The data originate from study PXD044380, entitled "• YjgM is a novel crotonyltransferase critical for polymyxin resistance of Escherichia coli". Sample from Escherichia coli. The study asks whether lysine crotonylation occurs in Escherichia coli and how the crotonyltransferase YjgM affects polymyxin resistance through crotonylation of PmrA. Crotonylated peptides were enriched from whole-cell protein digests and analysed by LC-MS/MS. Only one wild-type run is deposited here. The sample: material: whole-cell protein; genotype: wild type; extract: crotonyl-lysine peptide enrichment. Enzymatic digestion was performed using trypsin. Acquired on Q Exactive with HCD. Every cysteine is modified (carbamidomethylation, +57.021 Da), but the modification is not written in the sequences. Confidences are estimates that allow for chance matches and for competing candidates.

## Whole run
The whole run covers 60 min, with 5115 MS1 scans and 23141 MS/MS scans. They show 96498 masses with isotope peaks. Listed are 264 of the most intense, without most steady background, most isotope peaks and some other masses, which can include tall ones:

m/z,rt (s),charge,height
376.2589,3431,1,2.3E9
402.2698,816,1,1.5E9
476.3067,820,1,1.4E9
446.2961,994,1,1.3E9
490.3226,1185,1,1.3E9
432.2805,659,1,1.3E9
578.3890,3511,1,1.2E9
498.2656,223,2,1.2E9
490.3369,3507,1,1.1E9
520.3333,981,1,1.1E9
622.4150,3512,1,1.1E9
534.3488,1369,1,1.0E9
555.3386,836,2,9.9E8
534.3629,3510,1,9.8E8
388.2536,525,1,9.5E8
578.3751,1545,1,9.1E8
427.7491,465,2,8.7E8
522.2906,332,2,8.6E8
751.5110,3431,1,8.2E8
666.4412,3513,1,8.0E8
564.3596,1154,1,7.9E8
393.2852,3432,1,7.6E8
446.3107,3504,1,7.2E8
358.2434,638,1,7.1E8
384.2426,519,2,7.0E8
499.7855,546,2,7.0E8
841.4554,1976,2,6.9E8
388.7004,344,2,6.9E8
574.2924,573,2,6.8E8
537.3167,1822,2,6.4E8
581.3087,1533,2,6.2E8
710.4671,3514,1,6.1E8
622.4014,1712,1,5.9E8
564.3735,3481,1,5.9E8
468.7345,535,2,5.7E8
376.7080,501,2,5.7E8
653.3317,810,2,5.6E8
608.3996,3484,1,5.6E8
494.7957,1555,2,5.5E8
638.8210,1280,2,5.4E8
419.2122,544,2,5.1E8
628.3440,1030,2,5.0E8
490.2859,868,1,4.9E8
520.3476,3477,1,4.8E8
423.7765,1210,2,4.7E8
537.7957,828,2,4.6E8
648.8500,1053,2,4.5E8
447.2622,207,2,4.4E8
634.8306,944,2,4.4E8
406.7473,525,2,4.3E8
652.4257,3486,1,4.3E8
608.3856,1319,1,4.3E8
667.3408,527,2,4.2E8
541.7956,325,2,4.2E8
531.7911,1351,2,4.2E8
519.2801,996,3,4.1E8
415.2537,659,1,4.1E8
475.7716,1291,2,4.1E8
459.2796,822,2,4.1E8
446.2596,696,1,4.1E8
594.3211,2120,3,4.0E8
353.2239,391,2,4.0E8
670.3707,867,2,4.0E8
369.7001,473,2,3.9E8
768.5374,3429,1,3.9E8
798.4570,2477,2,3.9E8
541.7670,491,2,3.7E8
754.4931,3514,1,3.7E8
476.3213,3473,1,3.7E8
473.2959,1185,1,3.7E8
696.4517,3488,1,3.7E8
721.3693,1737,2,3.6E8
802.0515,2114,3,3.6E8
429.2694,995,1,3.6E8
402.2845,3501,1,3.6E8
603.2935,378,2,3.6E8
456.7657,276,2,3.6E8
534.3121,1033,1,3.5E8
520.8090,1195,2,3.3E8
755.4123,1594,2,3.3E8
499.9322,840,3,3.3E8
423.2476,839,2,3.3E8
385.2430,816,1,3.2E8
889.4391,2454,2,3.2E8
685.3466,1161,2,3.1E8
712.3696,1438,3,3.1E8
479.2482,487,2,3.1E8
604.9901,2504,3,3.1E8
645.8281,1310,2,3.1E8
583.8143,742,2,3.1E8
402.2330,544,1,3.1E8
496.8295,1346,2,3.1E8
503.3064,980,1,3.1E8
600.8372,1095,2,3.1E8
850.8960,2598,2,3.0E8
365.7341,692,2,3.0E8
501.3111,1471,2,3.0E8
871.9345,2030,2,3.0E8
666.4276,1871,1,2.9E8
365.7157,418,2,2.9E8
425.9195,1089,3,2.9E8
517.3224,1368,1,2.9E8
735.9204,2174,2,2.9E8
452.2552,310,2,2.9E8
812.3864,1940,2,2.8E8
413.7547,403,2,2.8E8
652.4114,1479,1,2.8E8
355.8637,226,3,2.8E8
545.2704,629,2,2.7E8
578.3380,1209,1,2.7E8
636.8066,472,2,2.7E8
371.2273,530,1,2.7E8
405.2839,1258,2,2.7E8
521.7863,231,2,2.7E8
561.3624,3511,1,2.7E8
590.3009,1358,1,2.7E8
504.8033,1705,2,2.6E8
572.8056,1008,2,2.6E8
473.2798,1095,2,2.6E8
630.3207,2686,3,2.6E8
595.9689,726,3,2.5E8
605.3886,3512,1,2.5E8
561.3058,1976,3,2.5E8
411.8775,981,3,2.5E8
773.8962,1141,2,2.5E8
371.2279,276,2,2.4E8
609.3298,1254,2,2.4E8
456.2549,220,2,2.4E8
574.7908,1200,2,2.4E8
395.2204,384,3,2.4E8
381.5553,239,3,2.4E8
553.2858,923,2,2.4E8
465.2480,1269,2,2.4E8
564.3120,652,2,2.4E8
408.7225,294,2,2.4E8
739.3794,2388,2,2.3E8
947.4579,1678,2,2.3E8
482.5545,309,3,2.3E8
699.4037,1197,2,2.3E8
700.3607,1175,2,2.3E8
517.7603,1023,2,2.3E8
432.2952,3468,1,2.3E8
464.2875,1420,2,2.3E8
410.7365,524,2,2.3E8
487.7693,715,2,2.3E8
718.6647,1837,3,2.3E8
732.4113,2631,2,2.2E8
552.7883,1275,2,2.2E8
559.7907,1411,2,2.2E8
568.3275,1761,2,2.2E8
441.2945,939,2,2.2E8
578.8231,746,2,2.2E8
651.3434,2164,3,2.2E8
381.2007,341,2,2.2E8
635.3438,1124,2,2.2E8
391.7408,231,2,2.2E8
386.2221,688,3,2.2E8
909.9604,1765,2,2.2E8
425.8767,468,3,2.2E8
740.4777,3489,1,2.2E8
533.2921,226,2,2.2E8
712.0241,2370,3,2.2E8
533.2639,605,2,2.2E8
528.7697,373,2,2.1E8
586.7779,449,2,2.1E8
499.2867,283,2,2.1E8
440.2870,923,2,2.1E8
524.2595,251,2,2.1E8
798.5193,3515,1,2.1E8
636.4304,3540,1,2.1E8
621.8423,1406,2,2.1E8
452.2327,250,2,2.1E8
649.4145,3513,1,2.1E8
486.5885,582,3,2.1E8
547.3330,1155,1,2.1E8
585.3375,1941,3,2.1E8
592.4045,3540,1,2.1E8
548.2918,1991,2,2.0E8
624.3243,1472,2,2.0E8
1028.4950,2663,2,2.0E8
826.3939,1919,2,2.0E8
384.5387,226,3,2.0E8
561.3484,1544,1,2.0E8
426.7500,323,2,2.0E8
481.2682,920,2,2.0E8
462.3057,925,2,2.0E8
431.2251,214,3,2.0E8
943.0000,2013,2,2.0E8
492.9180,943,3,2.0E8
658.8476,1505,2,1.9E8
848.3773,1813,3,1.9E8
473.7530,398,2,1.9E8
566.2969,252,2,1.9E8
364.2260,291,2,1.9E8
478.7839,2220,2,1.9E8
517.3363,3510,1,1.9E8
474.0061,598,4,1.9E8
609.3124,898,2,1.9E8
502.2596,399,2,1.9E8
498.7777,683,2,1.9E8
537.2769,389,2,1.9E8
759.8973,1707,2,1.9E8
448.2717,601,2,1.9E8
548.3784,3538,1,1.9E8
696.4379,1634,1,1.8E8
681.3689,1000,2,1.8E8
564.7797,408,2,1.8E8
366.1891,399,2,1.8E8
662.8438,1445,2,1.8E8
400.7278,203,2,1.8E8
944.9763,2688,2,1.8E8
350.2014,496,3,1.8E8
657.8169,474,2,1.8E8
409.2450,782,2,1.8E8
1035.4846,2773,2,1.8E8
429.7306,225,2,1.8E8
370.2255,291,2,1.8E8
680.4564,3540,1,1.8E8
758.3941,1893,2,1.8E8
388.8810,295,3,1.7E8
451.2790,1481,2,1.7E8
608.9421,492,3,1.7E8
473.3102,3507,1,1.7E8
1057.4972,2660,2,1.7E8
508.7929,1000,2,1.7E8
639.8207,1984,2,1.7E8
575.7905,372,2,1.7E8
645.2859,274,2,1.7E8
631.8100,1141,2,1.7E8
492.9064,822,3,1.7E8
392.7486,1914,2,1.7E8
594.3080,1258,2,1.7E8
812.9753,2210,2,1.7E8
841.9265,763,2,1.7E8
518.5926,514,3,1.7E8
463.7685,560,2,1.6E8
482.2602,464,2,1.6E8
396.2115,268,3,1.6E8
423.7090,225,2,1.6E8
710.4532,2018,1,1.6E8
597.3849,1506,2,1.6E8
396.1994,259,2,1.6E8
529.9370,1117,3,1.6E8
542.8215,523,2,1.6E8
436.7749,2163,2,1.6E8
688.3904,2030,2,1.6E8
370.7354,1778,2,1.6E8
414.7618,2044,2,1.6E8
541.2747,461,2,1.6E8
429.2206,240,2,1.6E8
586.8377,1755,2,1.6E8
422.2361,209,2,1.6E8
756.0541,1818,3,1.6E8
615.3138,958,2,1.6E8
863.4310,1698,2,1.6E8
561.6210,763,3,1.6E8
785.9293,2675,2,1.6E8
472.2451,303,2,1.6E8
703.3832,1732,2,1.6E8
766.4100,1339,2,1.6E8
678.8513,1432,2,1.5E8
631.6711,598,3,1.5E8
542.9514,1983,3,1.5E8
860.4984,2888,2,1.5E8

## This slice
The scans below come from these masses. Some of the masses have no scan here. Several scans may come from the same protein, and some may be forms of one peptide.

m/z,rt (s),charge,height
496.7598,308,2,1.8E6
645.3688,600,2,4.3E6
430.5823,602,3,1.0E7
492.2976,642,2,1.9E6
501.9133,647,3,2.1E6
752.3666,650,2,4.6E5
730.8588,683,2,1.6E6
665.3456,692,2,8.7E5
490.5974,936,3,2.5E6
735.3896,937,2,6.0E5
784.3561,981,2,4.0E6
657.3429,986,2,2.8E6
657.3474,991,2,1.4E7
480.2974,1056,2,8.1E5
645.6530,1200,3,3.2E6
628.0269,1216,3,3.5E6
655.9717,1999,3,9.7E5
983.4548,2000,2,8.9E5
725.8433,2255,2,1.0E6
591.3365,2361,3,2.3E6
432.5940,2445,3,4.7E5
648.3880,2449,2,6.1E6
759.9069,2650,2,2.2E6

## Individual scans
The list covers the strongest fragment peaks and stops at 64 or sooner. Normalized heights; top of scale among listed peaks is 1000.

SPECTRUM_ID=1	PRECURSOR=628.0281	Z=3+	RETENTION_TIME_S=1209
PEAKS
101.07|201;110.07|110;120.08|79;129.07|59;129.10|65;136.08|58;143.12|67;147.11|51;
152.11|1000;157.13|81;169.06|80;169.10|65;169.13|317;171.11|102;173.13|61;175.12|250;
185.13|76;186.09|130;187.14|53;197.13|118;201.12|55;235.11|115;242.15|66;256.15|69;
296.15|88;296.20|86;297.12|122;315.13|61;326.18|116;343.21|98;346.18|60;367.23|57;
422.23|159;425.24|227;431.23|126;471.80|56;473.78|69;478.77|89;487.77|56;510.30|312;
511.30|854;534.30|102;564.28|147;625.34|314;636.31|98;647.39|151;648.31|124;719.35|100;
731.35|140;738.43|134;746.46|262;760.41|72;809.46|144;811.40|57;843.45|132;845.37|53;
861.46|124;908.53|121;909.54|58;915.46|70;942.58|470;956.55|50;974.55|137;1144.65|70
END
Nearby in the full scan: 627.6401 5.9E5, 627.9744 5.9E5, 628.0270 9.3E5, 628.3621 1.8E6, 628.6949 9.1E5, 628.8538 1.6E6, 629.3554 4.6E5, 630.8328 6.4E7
Potential peptides:
  IAHQNK[+68.0262]TIVALNPAPAR (prob. 0.99)
Protein: Ribokinase (rbsK, P0A9J7)
Peak identities: {"y1": 175.12, "y3": 343.21, "y5": 511.30, "y5^2+": 256.15, "y6": 625.34, "y7": 738.43, "y8": 809.46, "y9": 908.53, "b2": 185.13, "b6": 760.41, "b7": 861.46, "b7^2+": 431.23, "b8": 974.55, "b8^2+": 487.77, "b10": 1144.65, "y3-NH3": 326.18, "b7-H2O": 843.45, "b7-H2O^2+": 422.23, "b8-H2O^2+": 478.77, "a2": 157.13, "immonium Q": 101.07, "immonium H": 110.07}

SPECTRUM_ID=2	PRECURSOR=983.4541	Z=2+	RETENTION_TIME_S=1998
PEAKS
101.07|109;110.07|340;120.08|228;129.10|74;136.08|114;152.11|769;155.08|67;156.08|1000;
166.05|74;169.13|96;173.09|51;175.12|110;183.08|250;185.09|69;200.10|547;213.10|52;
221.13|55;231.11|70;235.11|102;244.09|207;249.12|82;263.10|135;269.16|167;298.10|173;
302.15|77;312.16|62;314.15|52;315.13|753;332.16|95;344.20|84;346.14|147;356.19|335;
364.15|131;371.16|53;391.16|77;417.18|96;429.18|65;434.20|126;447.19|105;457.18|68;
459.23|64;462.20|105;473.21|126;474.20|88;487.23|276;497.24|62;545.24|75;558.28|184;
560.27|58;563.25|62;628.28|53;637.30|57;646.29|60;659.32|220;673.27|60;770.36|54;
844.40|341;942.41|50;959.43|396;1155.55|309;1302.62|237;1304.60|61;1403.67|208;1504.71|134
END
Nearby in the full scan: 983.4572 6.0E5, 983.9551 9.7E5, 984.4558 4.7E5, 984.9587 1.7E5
Potential peptides:
  AQDFTTFK[+68.0262]DGQTAMSIH (prob. 0.90)
Protein: Chaperone protein HscA (hscA, P0A6Z2)
Peak identities: {"y1": 156.08, "y2": 269.16, "y3": 356.19, "y4": 487.23, "y6": 659.32, "y8": 844.40, "y9": 959.43, "y10": 1155.55, "y11": 1302.62, "y12": 1403.67, "y13": 1504.71, "b2": 200.10, "b3": 315.13, "b4": 462.20, "b5": 563.25, "y7-NH3": 770.36, "b2-NH3": 183.08, "b3-NH3": 298.10, "b5-H2O": 545.24, "b6-H2O": 646.29, "a4": 434.20, "internal-TA-H2O": 155.08, "internal-TA": 173.09, "internal-FT-CO": 221.13, "internal-FT-H2O": 231.11, "internal-DF-CO": 235.11, "internal-QD": 244.09, "internal-FT": 249.12, "internal-DF": 263.10, "internal-K[+68.0262]D": 312.16, "internal-MSI-H2O": 314.15, "internal-MSI": 332.16, "internal-FK[+68.0262]": 344.20, "internal-DFT-H2O": 346.14, "internal-DFT": 364.15, "internal-QDF": 391.16, "internal-FK[+68.0262]D": 459.23, "internal-FTTF": 497.24, "internal-TFK[+68.0262]D": 560.27, "immonium Q": 101.07, "immonium H": 110.07, "immonium F": 120.08}

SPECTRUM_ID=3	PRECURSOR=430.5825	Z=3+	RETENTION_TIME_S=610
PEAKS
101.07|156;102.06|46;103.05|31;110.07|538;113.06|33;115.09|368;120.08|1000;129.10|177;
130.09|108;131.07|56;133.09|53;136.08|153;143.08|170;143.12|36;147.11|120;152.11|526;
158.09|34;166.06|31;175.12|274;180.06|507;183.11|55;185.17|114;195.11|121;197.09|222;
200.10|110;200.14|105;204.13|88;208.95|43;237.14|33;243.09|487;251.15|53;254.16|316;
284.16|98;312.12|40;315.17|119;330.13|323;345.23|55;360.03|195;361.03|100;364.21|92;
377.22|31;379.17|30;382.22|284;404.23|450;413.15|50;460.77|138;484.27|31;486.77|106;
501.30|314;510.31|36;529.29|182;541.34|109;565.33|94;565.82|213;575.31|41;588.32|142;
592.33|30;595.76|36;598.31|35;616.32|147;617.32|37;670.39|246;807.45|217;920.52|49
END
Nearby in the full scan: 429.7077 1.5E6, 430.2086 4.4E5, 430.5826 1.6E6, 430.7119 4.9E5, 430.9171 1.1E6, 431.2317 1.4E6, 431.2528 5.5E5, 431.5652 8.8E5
Potential peptides:
  AAQVLHEK[+68.0262]GIR (prob. 0.99)
Protein: Ribokinase (rbsK, P0A9J7)
Peak identities: {"y1": 175.12, "y3": 345.23, "y4": 541.34, "y5": 670.39, "y6": 807.45, "y6^2+": 404.23, "y7": 920.52, "y7^2+": 460.77, "y8^2+": 510.31, "b2": 143.08, "y1-NH3": 158.09, "y8-H2O^2+": 501.30, "y9-H2O^2+": 565.33, "y9-NH3^2+": 565.82, "a2": 115.09, "immonium Q": 101.07, "immonium E": 102.06, "immonium H": 110.07}

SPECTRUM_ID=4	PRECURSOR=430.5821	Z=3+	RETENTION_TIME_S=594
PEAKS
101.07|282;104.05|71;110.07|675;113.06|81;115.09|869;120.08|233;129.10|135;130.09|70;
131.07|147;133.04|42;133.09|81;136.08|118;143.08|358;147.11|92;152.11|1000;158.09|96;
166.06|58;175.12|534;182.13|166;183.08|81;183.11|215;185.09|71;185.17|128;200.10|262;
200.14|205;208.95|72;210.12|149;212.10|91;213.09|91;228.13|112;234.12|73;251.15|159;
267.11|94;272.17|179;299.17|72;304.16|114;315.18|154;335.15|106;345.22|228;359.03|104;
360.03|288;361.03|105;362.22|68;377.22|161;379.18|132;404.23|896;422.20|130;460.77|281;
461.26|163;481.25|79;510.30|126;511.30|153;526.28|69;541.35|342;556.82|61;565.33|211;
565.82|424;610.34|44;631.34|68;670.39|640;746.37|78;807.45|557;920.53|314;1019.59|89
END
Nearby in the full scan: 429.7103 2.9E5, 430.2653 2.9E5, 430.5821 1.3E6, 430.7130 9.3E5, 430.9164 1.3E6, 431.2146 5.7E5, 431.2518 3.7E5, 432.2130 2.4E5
The same precursor as scan 3 and at about the same time. Recurring here: scan 3's y3, y4, y5, y6, y6^2+, y7, y7^2+ and y8^2+.
Potential peptides:
  AAQVLHEK[+68.0262]GIR (prob. 0.99)
Protein: Ribokinase (rbsK, P0A9J7)
Peak identities: {"y1": 175.12, "y3": 345.22, "y4": 541.35, "y5": 670.39, "y6": 807.45, "y6^2+": 404.23, "y7": 920.53, "y7^2+": 460.77, "y8": 1019.59, "y8^2+": 510.30, "b2": 143.08, "y1-NH3": 158.09, "y9-H2O^2+": 565.33, "y9-NH3^2+": 565.82, "a2": 115.09, "internal-AQ": 200.10, "internal-QV-CO": 200.14, "internal-QV": 228.13, "internal-LH": 251.15, "internal-HE": 267.11, "internal-AQV": 299.17, "immonium Q": 101.07, "immonium H": 110.07}

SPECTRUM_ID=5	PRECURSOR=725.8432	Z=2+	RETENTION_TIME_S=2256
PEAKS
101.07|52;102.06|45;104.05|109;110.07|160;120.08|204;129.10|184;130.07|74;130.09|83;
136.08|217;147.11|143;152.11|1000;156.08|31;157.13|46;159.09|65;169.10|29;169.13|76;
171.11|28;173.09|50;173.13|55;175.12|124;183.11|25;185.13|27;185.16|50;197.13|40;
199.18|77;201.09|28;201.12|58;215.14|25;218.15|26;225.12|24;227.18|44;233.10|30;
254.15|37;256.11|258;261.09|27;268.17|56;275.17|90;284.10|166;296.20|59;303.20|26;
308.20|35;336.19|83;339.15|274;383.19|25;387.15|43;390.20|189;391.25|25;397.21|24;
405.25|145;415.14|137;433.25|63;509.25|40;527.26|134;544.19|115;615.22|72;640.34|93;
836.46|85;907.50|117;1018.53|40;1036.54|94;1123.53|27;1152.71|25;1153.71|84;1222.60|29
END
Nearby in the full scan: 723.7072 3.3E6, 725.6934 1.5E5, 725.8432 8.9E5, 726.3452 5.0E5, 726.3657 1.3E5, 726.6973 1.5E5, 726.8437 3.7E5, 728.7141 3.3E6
Potential peptides: no peptide assigned

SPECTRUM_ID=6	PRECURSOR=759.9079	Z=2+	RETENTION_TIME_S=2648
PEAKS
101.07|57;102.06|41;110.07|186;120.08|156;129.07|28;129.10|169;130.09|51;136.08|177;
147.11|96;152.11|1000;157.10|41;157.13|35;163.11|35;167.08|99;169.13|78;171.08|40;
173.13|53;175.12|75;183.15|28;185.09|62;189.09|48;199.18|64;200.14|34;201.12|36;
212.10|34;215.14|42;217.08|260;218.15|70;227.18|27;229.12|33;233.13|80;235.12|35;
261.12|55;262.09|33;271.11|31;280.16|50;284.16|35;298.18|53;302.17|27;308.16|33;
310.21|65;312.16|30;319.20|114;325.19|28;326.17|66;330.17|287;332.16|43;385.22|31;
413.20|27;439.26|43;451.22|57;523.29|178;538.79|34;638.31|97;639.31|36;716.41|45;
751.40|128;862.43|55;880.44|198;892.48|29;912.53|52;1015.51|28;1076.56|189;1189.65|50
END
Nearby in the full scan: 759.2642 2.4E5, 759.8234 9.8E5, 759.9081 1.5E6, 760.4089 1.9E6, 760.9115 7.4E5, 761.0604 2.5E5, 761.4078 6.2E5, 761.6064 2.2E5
Potential peptides:
  TDLLK[+68.0262]ELDGFTAK (prob. 0.99)
Protein: Glutamate synthase [NADPH] large chain (gltB, P09831)
Peak identities: {"y1": 147.11, "y2": 218.15, "y3": 319.20, "y5": 523.29, "y6": 638.31, "y7": 751.40, "y8": 880.44, "y9": 1076.56, "y9^2+": 538.79, "y10": 1189.65, "b2": 217.08, "b3": 330.17, "y1-H2O": 129.10, "y1-NH3": 130.09, "y2-H2O": 200.14, "y2-NH3": 201.12, "y8-H2O": 862.43, "b3-H2O": 312.16, "a2": 189.09, "a3": 302.17, "internal-LK[+68.0262]E": 439.26, "immonium E": 102.06, "immonium F": 120.08}

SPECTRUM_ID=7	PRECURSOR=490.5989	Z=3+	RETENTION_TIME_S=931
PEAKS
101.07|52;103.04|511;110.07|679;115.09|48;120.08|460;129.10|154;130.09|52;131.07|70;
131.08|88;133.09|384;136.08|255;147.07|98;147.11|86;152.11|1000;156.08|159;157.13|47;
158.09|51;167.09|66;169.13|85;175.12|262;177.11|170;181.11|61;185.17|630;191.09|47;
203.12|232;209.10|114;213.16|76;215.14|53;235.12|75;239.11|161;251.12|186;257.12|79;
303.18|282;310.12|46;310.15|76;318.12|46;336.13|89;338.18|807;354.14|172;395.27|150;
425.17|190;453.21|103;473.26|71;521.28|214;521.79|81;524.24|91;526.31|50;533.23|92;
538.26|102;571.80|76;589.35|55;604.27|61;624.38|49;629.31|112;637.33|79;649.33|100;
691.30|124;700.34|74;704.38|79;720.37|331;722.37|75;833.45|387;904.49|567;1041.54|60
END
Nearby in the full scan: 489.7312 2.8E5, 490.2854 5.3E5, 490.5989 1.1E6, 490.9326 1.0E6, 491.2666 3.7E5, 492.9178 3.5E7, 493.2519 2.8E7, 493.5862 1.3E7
Potential peptides:
  LVDTHAIAK[+68.0262]DYR (prob. 0.99)
Protein: Glutamate synthase [NADPH] large chain (gltB, P09831)
Peak identities: {"y1": 175.12, "y2": 338.18, "y3": 453.21, "y4": 649.33, "y5": 720.37, "y6": 833.45, "y7": 904.49, "y8": 1041.54, "y8^2+": 521.28, "y9^2+": 571.80, "y10^2+": 629.31, "b2": 213.16, "b6": 637.33, "y1-NH3": 158.09, "a2": 185.17, "internal-HA-CO": 181.11, "internal-HA": 209.10, "internal-TH": 239.11, "internal-THA": 310.15, "internal-DTH-H2O": 336.13, "internal-DTH": 354.14, "immonium H": 110.07, "immonium Y": 136.08}

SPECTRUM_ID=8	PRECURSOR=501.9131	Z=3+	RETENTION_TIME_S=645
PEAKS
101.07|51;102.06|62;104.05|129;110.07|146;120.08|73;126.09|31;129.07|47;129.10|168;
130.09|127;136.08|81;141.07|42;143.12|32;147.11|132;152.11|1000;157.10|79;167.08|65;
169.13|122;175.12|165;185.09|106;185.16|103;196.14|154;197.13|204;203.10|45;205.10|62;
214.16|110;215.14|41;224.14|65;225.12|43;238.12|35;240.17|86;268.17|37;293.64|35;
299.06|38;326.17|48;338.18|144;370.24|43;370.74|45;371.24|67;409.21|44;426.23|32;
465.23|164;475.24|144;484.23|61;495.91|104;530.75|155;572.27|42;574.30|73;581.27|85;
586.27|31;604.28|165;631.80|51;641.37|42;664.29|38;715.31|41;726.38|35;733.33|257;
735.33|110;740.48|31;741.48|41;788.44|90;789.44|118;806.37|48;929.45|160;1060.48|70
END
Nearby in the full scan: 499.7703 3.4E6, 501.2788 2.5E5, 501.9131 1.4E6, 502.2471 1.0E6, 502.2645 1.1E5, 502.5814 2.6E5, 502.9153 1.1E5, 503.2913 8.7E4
Potential peptides:
  QLTTMK[+68.0262]EEHYR (prob. 0.99)
Protein: Glutamate synthase [NADPH] large chain (gltB, P09831)
Peak identities: {"y1": 175.12, "y2": 338.18, "y3": 475.24, "y3^2+": 238.12, "y4": 604.28, "y5": 733.33, "y6": 929.45, "y6^2+": 465.23, "y7": 1060.48, "y7^2+": 530.75, "y8^2+": 581.27, "y9^2+": 631.80, "y4-H2O": 586.27, "y4-H2O^2+": 293.64, "y5-H2O": 715.31, "y8-H2O^2+": 572.27, "b2-H2O": 224.14, "b2-NH3": 225.12, "b3-NH3": 326.17, "b4-H2O": 426.23, "a1": 101.07, "a2": 214.16, "precursor-H2O^3+": 495.91, "internal-TT-H2O": 185.09, "internal-LT-H2O": 197.13, "internal-TT": 203.10, "internal-LT": 215.14, "immonium E": 102.06, "immonium M": 104.05, "immonium H": 110.07, "immonium Y": 136.08}

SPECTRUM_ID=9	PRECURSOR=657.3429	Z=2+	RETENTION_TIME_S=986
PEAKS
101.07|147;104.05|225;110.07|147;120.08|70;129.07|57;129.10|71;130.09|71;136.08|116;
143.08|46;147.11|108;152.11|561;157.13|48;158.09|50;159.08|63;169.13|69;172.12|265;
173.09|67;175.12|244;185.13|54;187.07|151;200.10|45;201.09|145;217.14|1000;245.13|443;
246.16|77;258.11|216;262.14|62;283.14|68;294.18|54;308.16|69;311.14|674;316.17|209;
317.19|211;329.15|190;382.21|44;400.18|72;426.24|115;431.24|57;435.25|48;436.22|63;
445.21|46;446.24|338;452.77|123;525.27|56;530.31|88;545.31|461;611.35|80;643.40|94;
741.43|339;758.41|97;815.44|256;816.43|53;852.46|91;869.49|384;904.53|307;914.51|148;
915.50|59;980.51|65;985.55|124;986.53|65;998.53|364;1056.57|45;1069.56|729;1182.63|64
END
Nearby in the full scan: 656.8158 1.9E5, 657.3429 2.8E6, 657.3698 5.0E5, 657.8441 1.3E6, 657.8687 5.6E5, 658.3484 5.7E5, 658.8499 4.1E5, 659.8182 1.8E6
Potential peptides:
  MLAEQK[+68.0262]VEAAR (prob. 0.90)
Protein: Chaperone protein HscA (hscA, P0A6Z2)
Peak identities: {"y1": 175.12, "y2": 246.16, "y3": 317.19, "y4": 446.24, "y5": 545.31, "y6": 741.43, "y7": 869.49, "y7^2+": 435.25, "y8": 998.53, "y9": 1069.56, "b2": 245.13, "b3": 316.17, "b4": 445.21, "y1-NH3": 158.09, "y7-NH3": 852.46, "y7-H2O^2+": 426.24, "y8-H2O": 980.51, "a2": 217.14, "internal-AA": 143.08, "internal-LA-CO": 157.13, "internal-AE-CO": 173.09, "internal-LA": 185.13, "internal-AE": 201.09, "internal-EQ": 258.11, "internal-AEQ-H2O": 311.14, "internal-AEQ": 329.15, "internal-AEQK[+68.0262]": 525.27, "immonium Q": 101.07, "immonium M": 104.05}

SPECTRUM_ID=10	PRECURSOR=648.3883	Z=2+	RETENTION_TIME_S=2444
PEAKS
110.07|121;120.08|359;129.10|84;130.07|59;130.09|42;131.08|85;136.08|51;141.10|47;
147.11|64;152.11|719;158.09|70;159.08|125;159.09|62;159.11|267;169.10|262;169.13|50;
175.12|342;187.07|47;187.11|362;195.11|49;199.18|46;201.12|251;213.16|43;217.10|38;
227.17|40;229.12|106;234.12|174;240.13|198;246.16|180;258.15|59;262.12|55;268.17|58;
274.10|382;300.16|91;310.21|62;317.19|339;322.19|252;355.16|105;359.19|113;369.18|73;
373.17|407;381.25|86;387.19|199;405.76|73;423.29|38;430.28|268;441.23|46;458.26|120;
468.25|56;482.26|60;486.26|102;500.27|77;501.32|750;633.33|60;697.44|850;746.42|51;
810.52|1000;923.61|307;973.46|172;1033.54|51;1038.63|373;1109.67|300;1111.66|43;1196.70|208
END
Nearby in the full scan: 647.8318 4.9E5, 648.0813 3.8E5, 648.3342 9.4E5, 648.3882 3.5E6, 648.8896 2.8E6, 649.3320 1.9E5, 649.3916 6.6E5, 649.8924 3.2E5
Potential peptides:
  VSADILK[+68.0262]ALAAR (prob. 0.99)
Protein: Chaperone protein HscA (hscA, P0A6Z2)
Peak identities: {"y1": 175.12, "y2": 246.16, "y3": 317.19, "y4": 430.28, "y5": 501.32, "y6": 697.44, "y7": 810.52, "y7^2+": 405.76, "y8": 923.61, "y9": 1038.63, "y10": 1109.67, "y11": 1196.70, "b2": 187.11, "b3": 258.15, "b4": 373.17, "b5": 486.26, "y1-NH3": 158.09, "b2-H2O": 169.10, "b3-H2O": 240.13, "b4-H2O": 355.16, "b5-H2O": 468.25, "a2": 159.11, "a5": 458.26, "internal-SA-CO": 131.08, "internal-SA": 159.08, "internal-AD": 187.07, "internal-IL-CO": 199.18, "internal-IL": 227.17, "internal-K[+68.0262]A": 268.17, "internal-SAD": 274.10, "internal-ADI": 300.16, "internal-LK[+68.0262]": 310.21, "internal-LK[+68.0262]A": 381.25, "internal-SADI": 387.19, "internal-ILK[+68.0262]": 423.29}

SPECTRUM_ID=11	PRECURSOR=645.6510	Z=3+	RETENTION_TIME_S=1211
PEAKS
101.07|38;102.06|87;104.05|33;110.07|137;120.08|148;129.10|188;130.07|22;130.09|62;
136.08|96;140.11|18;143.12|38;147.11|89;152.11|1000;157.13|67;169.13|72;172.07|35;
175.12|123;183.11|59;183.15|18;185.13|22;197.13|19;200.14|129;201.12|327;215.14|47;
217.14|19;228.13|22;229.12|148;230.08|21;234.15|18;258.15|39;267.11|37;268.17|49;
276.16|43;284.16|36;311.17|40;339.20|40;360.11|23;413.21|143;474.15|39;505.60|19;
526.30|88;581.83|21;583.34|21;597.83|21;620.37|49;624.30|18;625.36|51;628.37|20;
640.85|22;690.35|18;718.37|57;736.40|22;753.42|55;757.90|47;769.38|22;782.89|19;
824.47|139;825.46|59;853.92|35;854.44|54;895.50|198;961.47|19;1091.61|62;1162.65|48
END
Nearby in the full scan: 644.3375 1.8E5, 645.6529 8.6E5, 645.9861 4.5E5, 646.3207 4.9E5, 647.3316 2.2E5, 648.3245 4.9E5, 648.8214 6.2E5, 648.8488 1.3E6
Potential peptides:
  VENDEDAAK[+68.0262]AAQVLHEK (prob. 0.99)
Protein: Ribokinase (rbsK, P0A9J7)
Peak identities: {"y1": 147.11, "y2": 276.16, "y3": 413.21, "y4": 526.30, "y5": 625.36, "y6": 753.42, "y7": 824.47, "y8": 895.50, "y9": 1091.61, "y10": 1162.65, "y10^2+": 581.83, "y15^2+": 853.92, "b2": 229.12, "y1-H2O": 129.10, "y1-NH3": 130.09, "y2-H2O": 258.15, "y6-NH3": 736.40, "a2": 201.12, "internal-AAK[+68.0262]": 339.20, "internal-DED": 360.11, "internal-NDED": 474.15, "immonium Q": 101.07, "immonium E": 102.06, "immonium H": 110.07}

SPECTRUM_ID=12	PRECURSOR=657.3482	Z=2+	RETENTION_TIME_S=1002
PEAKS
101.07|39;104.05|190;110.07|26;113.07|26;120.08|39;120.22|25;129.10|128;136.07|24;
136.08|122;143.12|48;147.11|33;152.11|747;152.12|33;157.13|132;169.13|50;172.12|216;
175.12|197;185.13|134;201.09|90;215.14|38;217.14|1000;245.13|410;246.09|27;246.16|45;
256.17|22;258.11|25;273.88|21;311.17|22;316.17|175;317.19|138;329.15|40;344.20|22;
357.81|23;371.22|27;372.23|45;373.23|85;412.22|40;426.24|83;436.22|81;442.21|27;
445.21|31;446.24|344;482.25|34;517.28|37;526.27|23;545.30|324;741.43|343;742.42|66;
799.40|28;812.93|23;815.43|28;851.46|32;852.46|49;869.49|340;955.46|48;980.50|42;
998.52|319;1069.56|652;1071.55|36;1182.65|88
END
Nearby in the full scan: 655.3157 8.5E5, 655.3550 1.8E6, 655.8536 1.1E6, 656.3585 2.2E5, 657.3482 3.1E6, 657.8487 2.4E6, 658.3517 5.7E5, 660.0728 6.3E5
The same precursor as scan 9 and at about the same time. The peaks in common include that scan's y2, y3, y4, y5, y6, y7, y8 and y9.
Potential peptides:
  MLAEQK[+68.0262]VEAAR (prob. 0.99)
Protein: Chaperone protein HscA (hscA, P0A6Z2)
Peak identities: {"y1": 175.12, "y2": 246.16, "y3": 317.19, "y4": 446.24, "y5": 545.30, "y6": 741.43, "y6^2+": 371.22, "y7": 869.49, "y8": 998.52, "y9": 1069.56, "y10": 1182.65, "b2": 245.13, "b3": 316.17, "b4": 445.21, "y7-NH3": 852.46, "y7-H2O^2+": 426.24, "b9-NH3^2+": 526.27, "a2": 217.14, "internal-LA-CO": 157.13, "internal-LA": 185.13, "internal-AE": 201.09, "internal-EQ": 258.11, "internal-AEQ": 329.15, "immonium Q": 101.07, "immonium M": 104.05}

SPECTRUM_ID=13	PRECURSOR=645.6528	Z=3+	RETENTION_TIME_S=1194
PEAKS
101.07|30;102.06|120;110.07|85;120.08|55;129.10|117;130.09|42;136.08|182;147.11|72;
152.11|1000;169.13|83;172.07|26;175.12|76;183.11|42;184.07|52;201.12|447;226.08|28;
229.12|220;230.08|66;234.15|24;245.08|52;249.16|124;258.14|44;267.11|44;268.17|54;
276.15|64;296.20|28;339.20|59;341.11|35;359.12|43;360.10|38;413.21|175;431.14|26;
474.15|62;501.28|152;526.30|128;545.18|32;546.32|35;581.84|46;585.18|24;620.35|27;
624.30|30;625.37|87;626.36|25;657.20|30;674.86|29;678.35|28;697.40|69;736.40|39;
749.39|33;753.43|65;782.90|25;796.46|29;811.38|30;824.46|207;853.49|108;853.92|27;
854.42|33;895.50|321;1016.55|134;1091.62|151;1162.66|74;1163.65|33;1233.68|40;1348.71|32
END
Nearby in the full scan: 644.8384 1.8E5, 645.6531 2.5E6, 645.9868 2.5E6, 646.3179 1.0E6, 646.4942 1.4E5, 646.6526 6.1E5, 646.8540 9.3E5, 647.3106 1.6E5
The same precursor as scan 11 and at about the same time. Recurring here: scan 11's y5, y6, y7, y8, y9, y10, y10^2+ and y15^2+.
Potential peptides:
  VENDEDAAK[+68.0262]AAQVLHEK (prob. 0.99)
Protein: Ribokinase (rbsK, P0A9J7)
Peak identities: {"y1": 147.11, "y2": 276.15, "y3": 413.21, "y4": 526.30, "y5": 625.37, "y6": 753.43, "y7": 824.46, "y8": 895.50, "y9": 1091.62, "y9^2+": 546.32, "y10": 1162.66, "y10^2+": 581.84, "y11": 1233.68, "y12": 1348.71, "y12^2+": 674.86, "y15^2+": 853.92, "b2": 229.12, "y1-H2O": 129.10, "y1-NH3": 130.09, "y2-H2O": 258.14, "y6-NH3": 736.40, "a2": 201.12, "internal-ND": 230.08, "internal-DE": 245.08, "internal-HE": 267.11, "internal-AK[+68.0262]": 268.17, "internal-AAK[+68.0262]": 339.20, "internal-END-H2O": 341.11, "internal-END": 359.12, "internal-DED": 360.10, "internal-DEDA": 431.14, "internal-NDED": 474.15, "immonium Q": 101.07, "immonium E": 102.06, "immonium H": 110.07, "y15^2+ iso1": 854.42}

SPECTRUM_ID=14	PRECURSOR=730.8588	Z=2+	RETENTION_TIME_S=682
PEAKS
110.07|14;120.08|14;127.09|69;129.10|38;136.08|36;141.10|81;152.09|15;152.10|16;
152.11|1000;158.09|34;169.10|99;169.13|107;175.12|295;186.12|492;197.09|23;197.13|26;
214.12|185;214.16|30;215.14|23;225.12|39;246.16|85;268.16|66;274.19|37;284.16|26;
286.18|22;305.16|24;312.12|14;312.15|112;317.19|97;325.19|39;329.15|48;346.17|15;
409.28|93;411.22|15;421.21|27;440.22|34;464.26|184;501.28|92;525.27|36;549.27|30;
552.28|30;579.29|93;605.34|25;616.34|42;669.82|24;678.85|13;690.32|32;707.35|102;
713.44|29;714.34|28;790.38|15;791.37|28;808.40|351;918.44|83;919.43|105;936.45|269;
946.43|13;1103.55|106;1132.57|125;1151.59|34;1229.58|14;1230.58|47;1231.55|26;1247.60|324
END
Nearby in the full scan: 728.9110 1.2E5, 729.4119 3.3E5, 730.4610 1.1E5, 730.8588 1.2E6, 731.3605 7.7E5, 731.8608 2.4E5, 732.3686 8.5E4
Potential peptides:
  NVDK[+68.0262]QTQDFAAR (prob. 0.99)
Protein: Chaperone protein HscA (hscA, P0A6Z2)
Peak identities: {"y1": 175.12, "y2": 246.16, "y3": 317.19, "y4": 464.26, "y5": 579.29, "y6": 707.35, "y7": 808.40, "y8": 936.45, "y9": 1132.57, "y10": 1247.60, "b2": 214.12, "b3": 329.15, "b4": 525.27, "y1-NH3": 158.09, "y6-NH3": 690.32, "y7-H2O": 790.38, "y7-NH3": 791.37, "y8-H2O": 918.44, "y8-NH3": 919.43, "y10-H2O": 1229.58, "y10-NH3": 1230.58, "b2-NH3": 197.09, "b3-NH3": 312.12, "a2": 186.12, "internal-DK[+68.0262]-CO": 284.16, "internal-DK[+68.0262]": 312.15, "internal-K[+68.0262]Q": 325.19, "internal-VDK[+68.0262]": 411.22, "internal-DK[+68.0262]Q": 440.22, "immonium F": 120.08}

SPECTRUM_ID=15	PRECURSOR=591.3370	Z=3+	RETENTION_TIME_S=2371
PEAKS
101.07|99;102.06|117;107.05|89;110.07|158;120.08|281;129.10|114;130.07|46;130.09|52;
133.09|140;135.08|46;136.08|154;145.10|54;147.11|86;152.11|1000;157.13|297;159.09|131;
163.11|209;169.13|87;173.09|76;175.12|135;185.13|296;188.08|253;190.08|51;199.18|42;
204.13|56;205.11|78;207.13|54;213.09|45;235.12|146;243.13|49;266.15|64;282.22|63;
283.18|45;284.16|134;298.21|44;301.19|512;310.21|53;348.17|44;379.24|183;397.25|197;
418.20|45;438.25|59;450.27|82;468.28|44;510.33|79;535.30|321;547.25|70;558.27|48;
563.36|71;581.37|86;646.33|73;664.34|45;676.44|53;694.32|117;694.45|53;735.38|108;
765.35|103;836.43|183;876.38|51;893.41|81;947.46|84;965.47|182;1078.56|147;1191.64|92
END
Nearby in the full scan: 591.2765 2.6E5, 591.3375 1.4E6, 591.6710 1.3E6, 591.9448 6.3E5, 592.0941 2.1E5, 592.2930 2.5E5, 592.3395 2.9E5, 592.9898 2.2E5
Potential peptides:
  LALSK[+68.0262]LLETAEPHPGK (prob. 0.99)
Protein: Glutamate synthase [NADPH] large chain (gltB, P09831)
Peak identities: {"y1": 147.11, "y2": 204.13, "y3": 301.19, "y4": 438.25, "y5": 535.30, "y6": 664.34, "y7": 735.38, "y8": 836.43, "y9": 965.47, "y10": 1078.56, "y11": 1191.64, "b2": 185.13, "b3": 298.21, "b5": 581.37, "b6": 694.45, "y1-H2O": 129.10, "y1-NH3": 130.09, "y3-H2O": 283.18, "y3-NH3": 284.16, "y6-H2O": 646.33, "y9-H2O": 947.46, "b5-H2O": 563.36, "b6-H2O": 676.44, "a2": 157.13, "internal-LSK[+68.0262]-H2O": 379.24, "internal-LSK[+68.0262]": 397.25, "internal-ALSK[+68.0262]": 468.28, "internal-LSK[+68.0262]L": 510.33, "immonium E": 102.06, "immonium H": 110.07}

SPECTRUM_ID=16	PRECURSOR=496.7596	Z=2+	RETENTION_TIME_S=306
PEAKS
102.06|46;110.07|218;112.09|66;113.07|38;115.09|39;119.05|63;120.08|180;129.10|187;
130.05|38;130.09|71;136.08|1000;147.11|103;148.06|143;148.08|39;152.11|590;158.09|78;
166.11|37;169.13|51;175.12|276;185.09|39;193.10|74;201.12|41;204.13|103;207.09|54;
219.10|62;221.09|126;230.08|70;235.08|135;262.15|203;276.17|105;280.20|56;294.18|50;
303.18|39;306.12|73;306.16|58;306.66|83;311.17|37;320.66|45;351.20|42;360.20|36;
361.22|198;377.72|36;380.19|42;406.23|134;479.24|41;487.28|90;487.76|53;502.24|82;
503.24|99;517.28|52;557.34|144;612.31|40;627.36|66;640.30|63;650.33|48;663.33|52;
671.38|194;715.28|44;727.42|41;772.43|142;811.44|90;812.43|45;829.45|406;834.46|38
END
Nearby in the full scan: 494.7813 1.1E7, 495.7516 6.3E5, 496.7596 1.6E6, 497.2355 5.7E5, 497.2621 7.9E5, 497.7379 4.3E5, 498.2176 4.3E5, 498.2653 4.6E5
Potential peptides:
  YGTNK[+68.0262]VSR (prob. 0.99)
Protein: Glutamate synthase [NADPH] large chain (gltB, P09831)
Peak identities: {"y1": 175.12, "y2": 262.15, "y3": 361.22, "y4": 557.34, "y5": 671.38, "y6": 772.43, "y7": 829.45, "b2": 221.09, "y1-NH3": 158.09, "y6-H2O^2+": 377.72, "y7-H2O": 811.44, "y7-NH3": 812.43, "y7-H2O^2+": 406.23, "a2": 193.10, "precursor-H2O^2+": 487.76, "internal-NK[+68.0262]": 311.17, "immonium R-NH3": 112.09, "immonium Y": 136.08}

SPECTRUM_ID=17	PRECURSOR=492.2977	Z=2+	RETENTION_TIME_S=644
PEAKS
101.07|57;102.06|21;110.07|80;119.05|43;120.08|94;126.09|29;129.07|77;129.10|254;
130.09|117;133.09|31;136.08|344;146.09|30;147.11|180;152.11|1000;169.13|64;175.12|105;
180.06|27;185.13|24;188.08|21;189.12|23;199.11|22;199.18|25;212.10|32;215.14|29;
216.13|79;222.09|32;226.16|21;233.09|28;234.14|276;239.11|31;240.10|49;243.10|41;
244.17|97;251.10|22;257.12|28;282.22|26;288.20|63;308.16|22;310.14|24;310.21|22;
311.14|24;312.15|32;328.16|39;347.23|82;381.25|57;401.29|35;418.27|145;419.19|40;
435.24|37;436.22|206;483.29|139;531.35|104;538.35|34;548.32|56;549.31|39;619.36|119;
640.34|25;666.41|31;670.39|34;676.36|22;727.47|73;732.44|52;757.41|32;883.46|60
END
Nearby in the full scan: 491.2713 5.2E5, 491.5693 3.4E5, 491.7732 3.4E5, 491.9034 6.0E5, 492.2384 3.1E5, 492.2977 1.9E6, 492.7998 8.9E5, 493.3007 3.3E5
Potential peptides:
  QQK[+68.0262]LALSK (prob. 0.99)
Protein: Glutamate synthase [NADPH] large chain (gltB, P09831)
Peak identities: {"y1": 147.11, "y2": 234.14, "y3": 347.23, "y4": 418.27, "y5": 531.35, "y6": 727.47, "b2": 257.12, "y1-H2O": 129.10, "y1-NH3": 130.09, "y2-H2O": 216.13, "b2-H2O": 239.11, "b2-NH3": 240.10, "b3-H2O": 435.24, "b3-NH3": 436.22, "b4-H2O": 548.32, "b4-NH3": 549.31, "b5-H2O": 619.36, "b6-H2O": 732.44, "a1": 101.07, "precursor-H2O^2+": 483.29, "internal-K[+68.0262]LA": 381.25}

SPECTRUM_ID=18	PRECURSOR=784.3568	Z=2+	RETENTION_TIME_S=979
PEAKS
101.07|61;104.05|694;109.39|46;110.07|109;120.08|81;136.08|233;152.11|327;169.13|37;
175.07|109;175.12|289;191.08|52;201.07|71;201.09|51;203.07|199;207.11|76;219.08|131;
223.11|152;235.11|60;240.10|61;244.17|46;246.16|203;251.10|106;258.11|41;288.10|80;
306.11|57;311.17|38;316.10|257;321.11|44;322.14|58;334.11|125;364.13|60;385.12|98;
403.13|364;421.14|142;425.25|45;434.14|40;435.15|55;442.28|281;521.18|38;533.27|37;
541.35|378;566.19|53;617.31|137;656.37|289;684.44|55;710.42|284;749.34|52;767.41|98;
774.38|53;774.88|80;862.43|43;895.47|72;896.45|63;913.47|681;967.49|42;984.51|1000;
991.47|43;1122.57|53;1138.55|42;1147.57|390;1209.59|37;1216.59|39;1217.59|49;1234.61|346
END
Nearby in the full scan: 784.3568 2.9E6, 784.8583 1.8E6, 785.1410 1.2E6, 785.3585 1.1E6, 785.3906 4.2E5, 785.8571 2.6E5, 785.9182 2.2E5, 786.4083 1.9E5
Potential peptides:
  DSMSYAEQDVK[+68.0262]AR (prob. 0.99)
Protein: Chaperone protein HscA (hscA, P0A6Z2)
Peak identities: {"y1": 175.12, "y2": 246.16, "y3": 442.28, "y4": 541.35, "y5": 656.37, "y7": 913.47, "y8": 984.51, "y9": 1147.57, "y10": 1234.61, "b2": 203.07, "b3": 334.11, "b4": 421.14, "y3-NH3": 425.25, "y6-NH3": 767.41, "y7-H2O": 895.47, "y7-NH3": 896.45, "y8-NH3": 967.49, "y10-H2O": 1216.59, "y10-NH3": 1217.59, "b3-H2O": 316.10, "b4-H2O": 403.13, "b5-H2O": 566.19, "a2": 175.07, "a3": 306.11, "internal-SM-CO": 191.08, "internal-SM-H2O": 201.07, "internal-AE": 201.09, "internal-YA-CO": 207.11, "internal-SM": 219.08, "internal-SY-CO": 223.11, "internal-YA": 235.11, "internal-EQ-H2O": 240.10, "internal-SY": 251.10, "internal-EQ": 258.11, "internal-SYA": 322.14, "immonium Q": 101.07, "immonium M": 104.05, "immonium Y": 136.08}

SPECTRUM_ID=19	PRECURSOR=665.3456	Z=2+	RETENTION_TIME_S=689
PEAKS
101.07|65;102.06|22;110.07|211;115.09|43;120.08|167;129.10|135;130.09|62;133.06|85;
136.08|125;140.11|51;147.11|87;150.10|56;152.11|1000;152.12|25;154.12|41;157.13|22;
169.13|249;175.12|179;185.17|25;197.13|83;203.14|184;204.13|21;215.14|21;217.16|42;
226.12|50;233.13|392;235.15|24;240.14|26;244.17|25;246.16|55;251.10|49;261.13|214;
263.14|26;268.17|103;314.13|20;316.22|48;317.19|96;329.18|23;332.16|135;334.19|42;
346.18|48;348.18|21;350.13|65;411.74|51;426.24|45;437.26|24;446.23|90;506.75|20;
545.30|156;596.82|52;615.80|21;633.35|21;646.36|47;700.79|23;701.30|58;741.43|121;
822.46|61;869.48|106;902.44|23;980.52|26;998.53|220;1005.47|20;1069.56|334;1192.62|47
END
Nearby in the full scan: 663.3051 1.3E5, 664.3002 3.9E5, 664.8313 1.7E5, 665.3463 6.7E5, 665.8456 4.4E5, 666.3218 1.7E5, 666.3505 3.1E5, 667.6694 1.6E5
Against scan 12, this peptide measures about 15.99 Da heavier. Recurring here: that scan's y2, y3, y4, y5, y6, y7, y8 and y9. Shifted by that mass: that scan's b2 to 261.13, b3 to 332.16.
Potential peptides:
  M[+15.9949]LAEQK[+68.0262]VEAAR (prob. 0.99)
Protein: Chaperone protein HscA (hscA, P0A6Z2)
Peak identities: {"y1": 175.12, "y2": 246.16, "y3": 317.19, "y4": 446.23, "y5": 545.30, "y6": 741.43, "y7": 869.48, "y8": 998.53, "y9": 1069.56, "b2": 261.13, "b3": 332.16, "y7-H2O^2+": 426.24, "y8-H2O": 980.52, "b2-CH4SO": 197.13, "b3-CH4SO": 268.17, "a2": 233.13, "precursor-CH4SO^2+": 633.35, "immonium Q": 101.07, "immonium E": 102.06}

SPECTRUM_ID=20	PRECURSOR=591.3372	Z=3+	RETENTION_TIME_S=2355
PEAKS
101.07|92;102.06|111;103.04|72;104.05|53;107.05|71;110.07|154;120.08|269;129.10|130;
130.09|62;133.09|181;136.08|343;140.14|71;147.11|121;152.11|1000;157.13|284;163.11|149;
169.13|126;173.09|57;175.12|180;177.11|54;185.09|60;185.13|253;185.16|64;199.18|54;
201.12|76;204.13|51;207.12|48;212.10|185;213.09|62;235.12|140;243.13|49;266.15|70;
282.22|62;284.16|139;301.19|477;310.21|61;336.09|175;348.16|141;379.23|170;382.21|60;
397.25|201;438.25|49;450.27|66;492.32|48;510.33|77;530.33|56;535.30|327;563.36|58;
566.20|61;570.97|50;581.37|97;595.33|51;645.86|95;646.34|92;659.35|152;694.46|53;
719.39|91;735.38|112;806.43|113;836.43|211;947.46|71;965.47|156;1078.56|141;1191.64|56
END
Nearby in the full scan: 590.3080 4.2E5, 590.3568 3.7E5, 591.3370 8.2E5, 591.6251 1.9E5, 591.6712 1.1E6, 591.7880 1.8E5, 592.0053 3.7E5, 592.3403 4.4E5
The same precursor as scan 15 and at about the same time. Shared peaks include scan 15's y3, y4, y5, y7, y8, y9, y10 and y11.
Potential peptides:
  LALSK[+68.0262]LLETAEPHPGK (prob. 0.99)
Protein: Glutamate synthase [NADPH] large chain (gltB, P09831)
Peak identities: {"y1": 147.11, "y2": 204.13, "y3": 301.19, "y4": 438.25, "y5": 535.30, "y7": 735.38, "y8": 836.43, "y9": 965.47, "y10": 1078.56, "y11": 1191.64, "b2": 185.13, "b5": 581.37, "y1-H2O": 129.10, "y1-NH3": 130.09, "y3-NH3": 284.16, "y9-H2O": 947.46, "b5-H2O": 563.36, "a2": 157.13, "internal-LSK[+68.0262]-H2O": 379.23, "internal-LSK[+68.0262]": 397.25, "internal-LSK[+68.0262]L": 510.33, "immonium E": 102.06, "immonium H": 110.07}

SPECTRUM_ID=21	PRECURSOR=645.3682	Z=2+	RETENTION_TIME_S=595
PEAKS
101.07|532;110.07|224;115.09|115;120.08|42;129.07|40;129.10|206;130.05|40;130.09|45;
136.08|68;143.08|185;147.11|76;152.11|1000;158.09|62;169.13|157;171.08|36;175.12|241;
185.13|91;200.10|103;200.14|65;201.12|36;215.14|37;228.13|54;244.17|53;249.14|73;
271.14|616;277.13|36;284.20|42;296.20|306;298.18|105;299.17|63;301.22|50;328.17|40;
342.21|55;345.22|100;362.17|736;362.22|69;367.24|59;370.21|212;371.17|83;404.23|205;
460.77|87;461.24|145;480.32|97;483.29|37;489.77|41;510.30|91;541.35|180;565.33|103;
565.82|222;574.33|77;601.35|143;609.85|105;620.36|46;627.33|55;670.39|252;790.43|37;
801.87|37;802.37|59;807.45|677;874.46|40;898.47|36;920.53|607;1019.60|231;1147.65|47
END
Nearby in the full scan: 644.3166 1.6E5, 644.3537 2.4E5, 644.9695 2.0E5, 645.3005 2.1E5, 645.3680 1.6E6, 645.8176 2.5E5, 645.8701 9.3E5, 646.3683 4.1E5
The same neutral mass as scan 4, in a different charge state and at about the same time. Recurring here: that scan's y4, y5, y6, y6^2+, y7, y7^2+, y8 and y8^2+.
Potential peptides:
  AAQVLHEK[+68.0262]GIR (prob. 0.99)
Protein: Ribokinase (rbsK, P0A9J7)
Peak identities: {"y1": 175.12, "y3": 345.22, "y4": 541.35, "y5": 670.39, "y6": 807.45, "y6^2+": 404.23, "y7": 920.53, "y7^2+": 460.77, "y8": 1019.60, "y8^2+": 510.30, "y9": 1147.65, "y9^2+": 574.33, "y10^2+": 609.85, "b2": 143.08, "b3": 271.14, "b4": 370.21, "b5": 483.29, "b6": 620.36, "y1-NH3": 158.09, "y6-NH3": 790.43, "y9-H2O^2+": 565.33, "y9-NH3^2+": 565.82, "a2": 115.09, "a4": 342.21, "internal-AQ": 200.10, "internal-QV-CO": 200.14, "internal-QV": 228.13, "internal-AQV": 299.17, "internal-K[+68.0262]GI": 367.24, "immonium Q": 101.07, "immonium H": 110.07}

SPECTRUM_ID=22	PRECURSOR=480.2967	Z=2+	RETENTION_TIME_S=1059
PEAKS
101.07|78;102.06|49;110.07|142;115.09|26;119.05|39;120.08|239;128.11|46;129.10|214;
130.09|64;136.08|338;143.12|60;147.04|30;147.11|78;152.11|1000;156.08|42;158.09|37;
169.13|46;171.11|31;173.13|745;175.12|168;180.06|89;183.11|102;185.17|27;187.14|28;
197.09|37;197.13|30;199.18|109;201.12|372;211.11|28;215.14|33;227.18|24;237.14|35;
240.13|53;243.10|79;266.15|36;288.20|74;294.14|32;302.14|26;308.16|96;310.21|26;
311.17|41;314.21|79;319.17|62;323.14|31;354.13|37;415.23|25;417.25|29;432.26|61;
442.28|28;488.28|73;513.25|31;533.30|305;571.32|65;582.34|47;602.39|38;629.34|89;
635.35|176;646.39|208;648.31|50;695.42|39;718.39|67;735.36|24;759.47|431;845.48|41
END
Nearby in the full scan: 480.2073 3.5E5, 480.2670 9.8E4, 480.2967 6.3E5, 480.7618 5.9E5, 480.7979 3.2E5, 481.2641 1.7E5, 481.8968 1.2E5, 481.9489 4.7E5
Potential peptides:
  TVLITLGSR (prob. 0.99)
Protein: Ribokinase (rbsK, P0A9J7)
Peak identities: {"y1": 175.12, "y3": 319.17, "y4": 432.26, "y5": 533.30, "y6": 646.39, "y7": 759.47, "b2": 201.12, "b3": 314.21, "y1-NH3": 158.09, "y3-NH3": 302.14, "y4-NH3": 415.23, "b2-H2O": 183.11, "a2": 173.13}

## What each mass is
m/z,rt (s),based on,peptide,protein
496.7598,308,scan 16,YGTNK[+68.0262]VSR,gltB
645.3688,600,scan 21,AAQVLHEK[+68.0262]GIR,rbsK
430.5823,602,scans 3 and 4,AAQVLHEK[+68.0262]GIR,rbsK
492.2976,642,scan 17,QQK[+68.0262]LALSK,gltB
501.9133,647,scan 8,QLTTMK[+68.0262]EEHYR,gltB
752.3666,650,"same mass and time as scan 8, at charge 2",QLTTMK[+68.0262]EEHYR,gltB
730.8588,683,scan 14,NVDK[+68.0262]QTQDFAAR,hscA
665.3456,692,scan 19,M[+15.9949]LAEQK[+68.0262]VEAAR,hscA
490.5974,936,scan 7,LVDTHAIAK[+68.0262]DYR,gltB
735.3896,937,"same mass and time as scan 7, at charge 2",LVDTHAIAK[+68.0262]DYR,gltB
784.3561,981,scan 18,DSMSYAEQDVK[+68.0262]AR,hscA
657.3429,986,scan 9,MLAEQK[+68.0262]VEAAR,hscA
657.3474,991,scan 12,MLAEQK[+68.0262]VEAAR,hscA
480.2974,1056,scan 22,TVLITLGSR,rbsK
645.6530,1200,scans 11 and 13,VENDEDAAK[+68.0262]AAQVLHEK,rbsK
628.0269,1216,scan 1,IAHQNK[+68.0262]TIVALNPAPAR,rbsK
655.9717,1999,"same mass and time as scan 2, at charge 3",AQDFTTFK[+68.0262]DGQTAMSIH,hscA
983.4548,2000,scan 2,AQDFTTFK[+68.0262]DGQTAMSIH,hscA
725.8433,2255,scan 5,unassigned,-
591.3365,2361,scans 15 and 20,LALSK[+68.0262]LLETAEPHPGK,gltB
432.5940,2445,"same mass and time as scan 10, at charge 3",VSADILK[+68.0262]ALAAR,hscA
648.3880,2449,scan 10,VSADILK[+68.0262]ALAAR,hscA
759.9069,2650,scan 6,TDLLK[+68.0262]ELDGFTAK,gltB

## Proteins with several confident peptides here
- Scans 1, 3, 4, 11, 13, 21 and 22: 4 peptides of Ribokinase (rbsK, P0A9J7). These scans cover residues 155-171 and 199-227 of its 309 residues.
- Scans 2, 9, 10, 12, 14, 18 and 19: 5 peptides of Chaperone protein HscA (hscA, P0A6Z2). These scans cover residues 129-140, 420-436, 515-538 and 587-598 of its 616 residues.
- Scans 6, 7, 8, 15, 16, 17 and 20: 6 peptides of Glutamate synthase [NADPH] large chain (gltB, P09831). These scans cover residues 564-574, 685-696, 899-906 and 1166-1197 of its 1486 residues.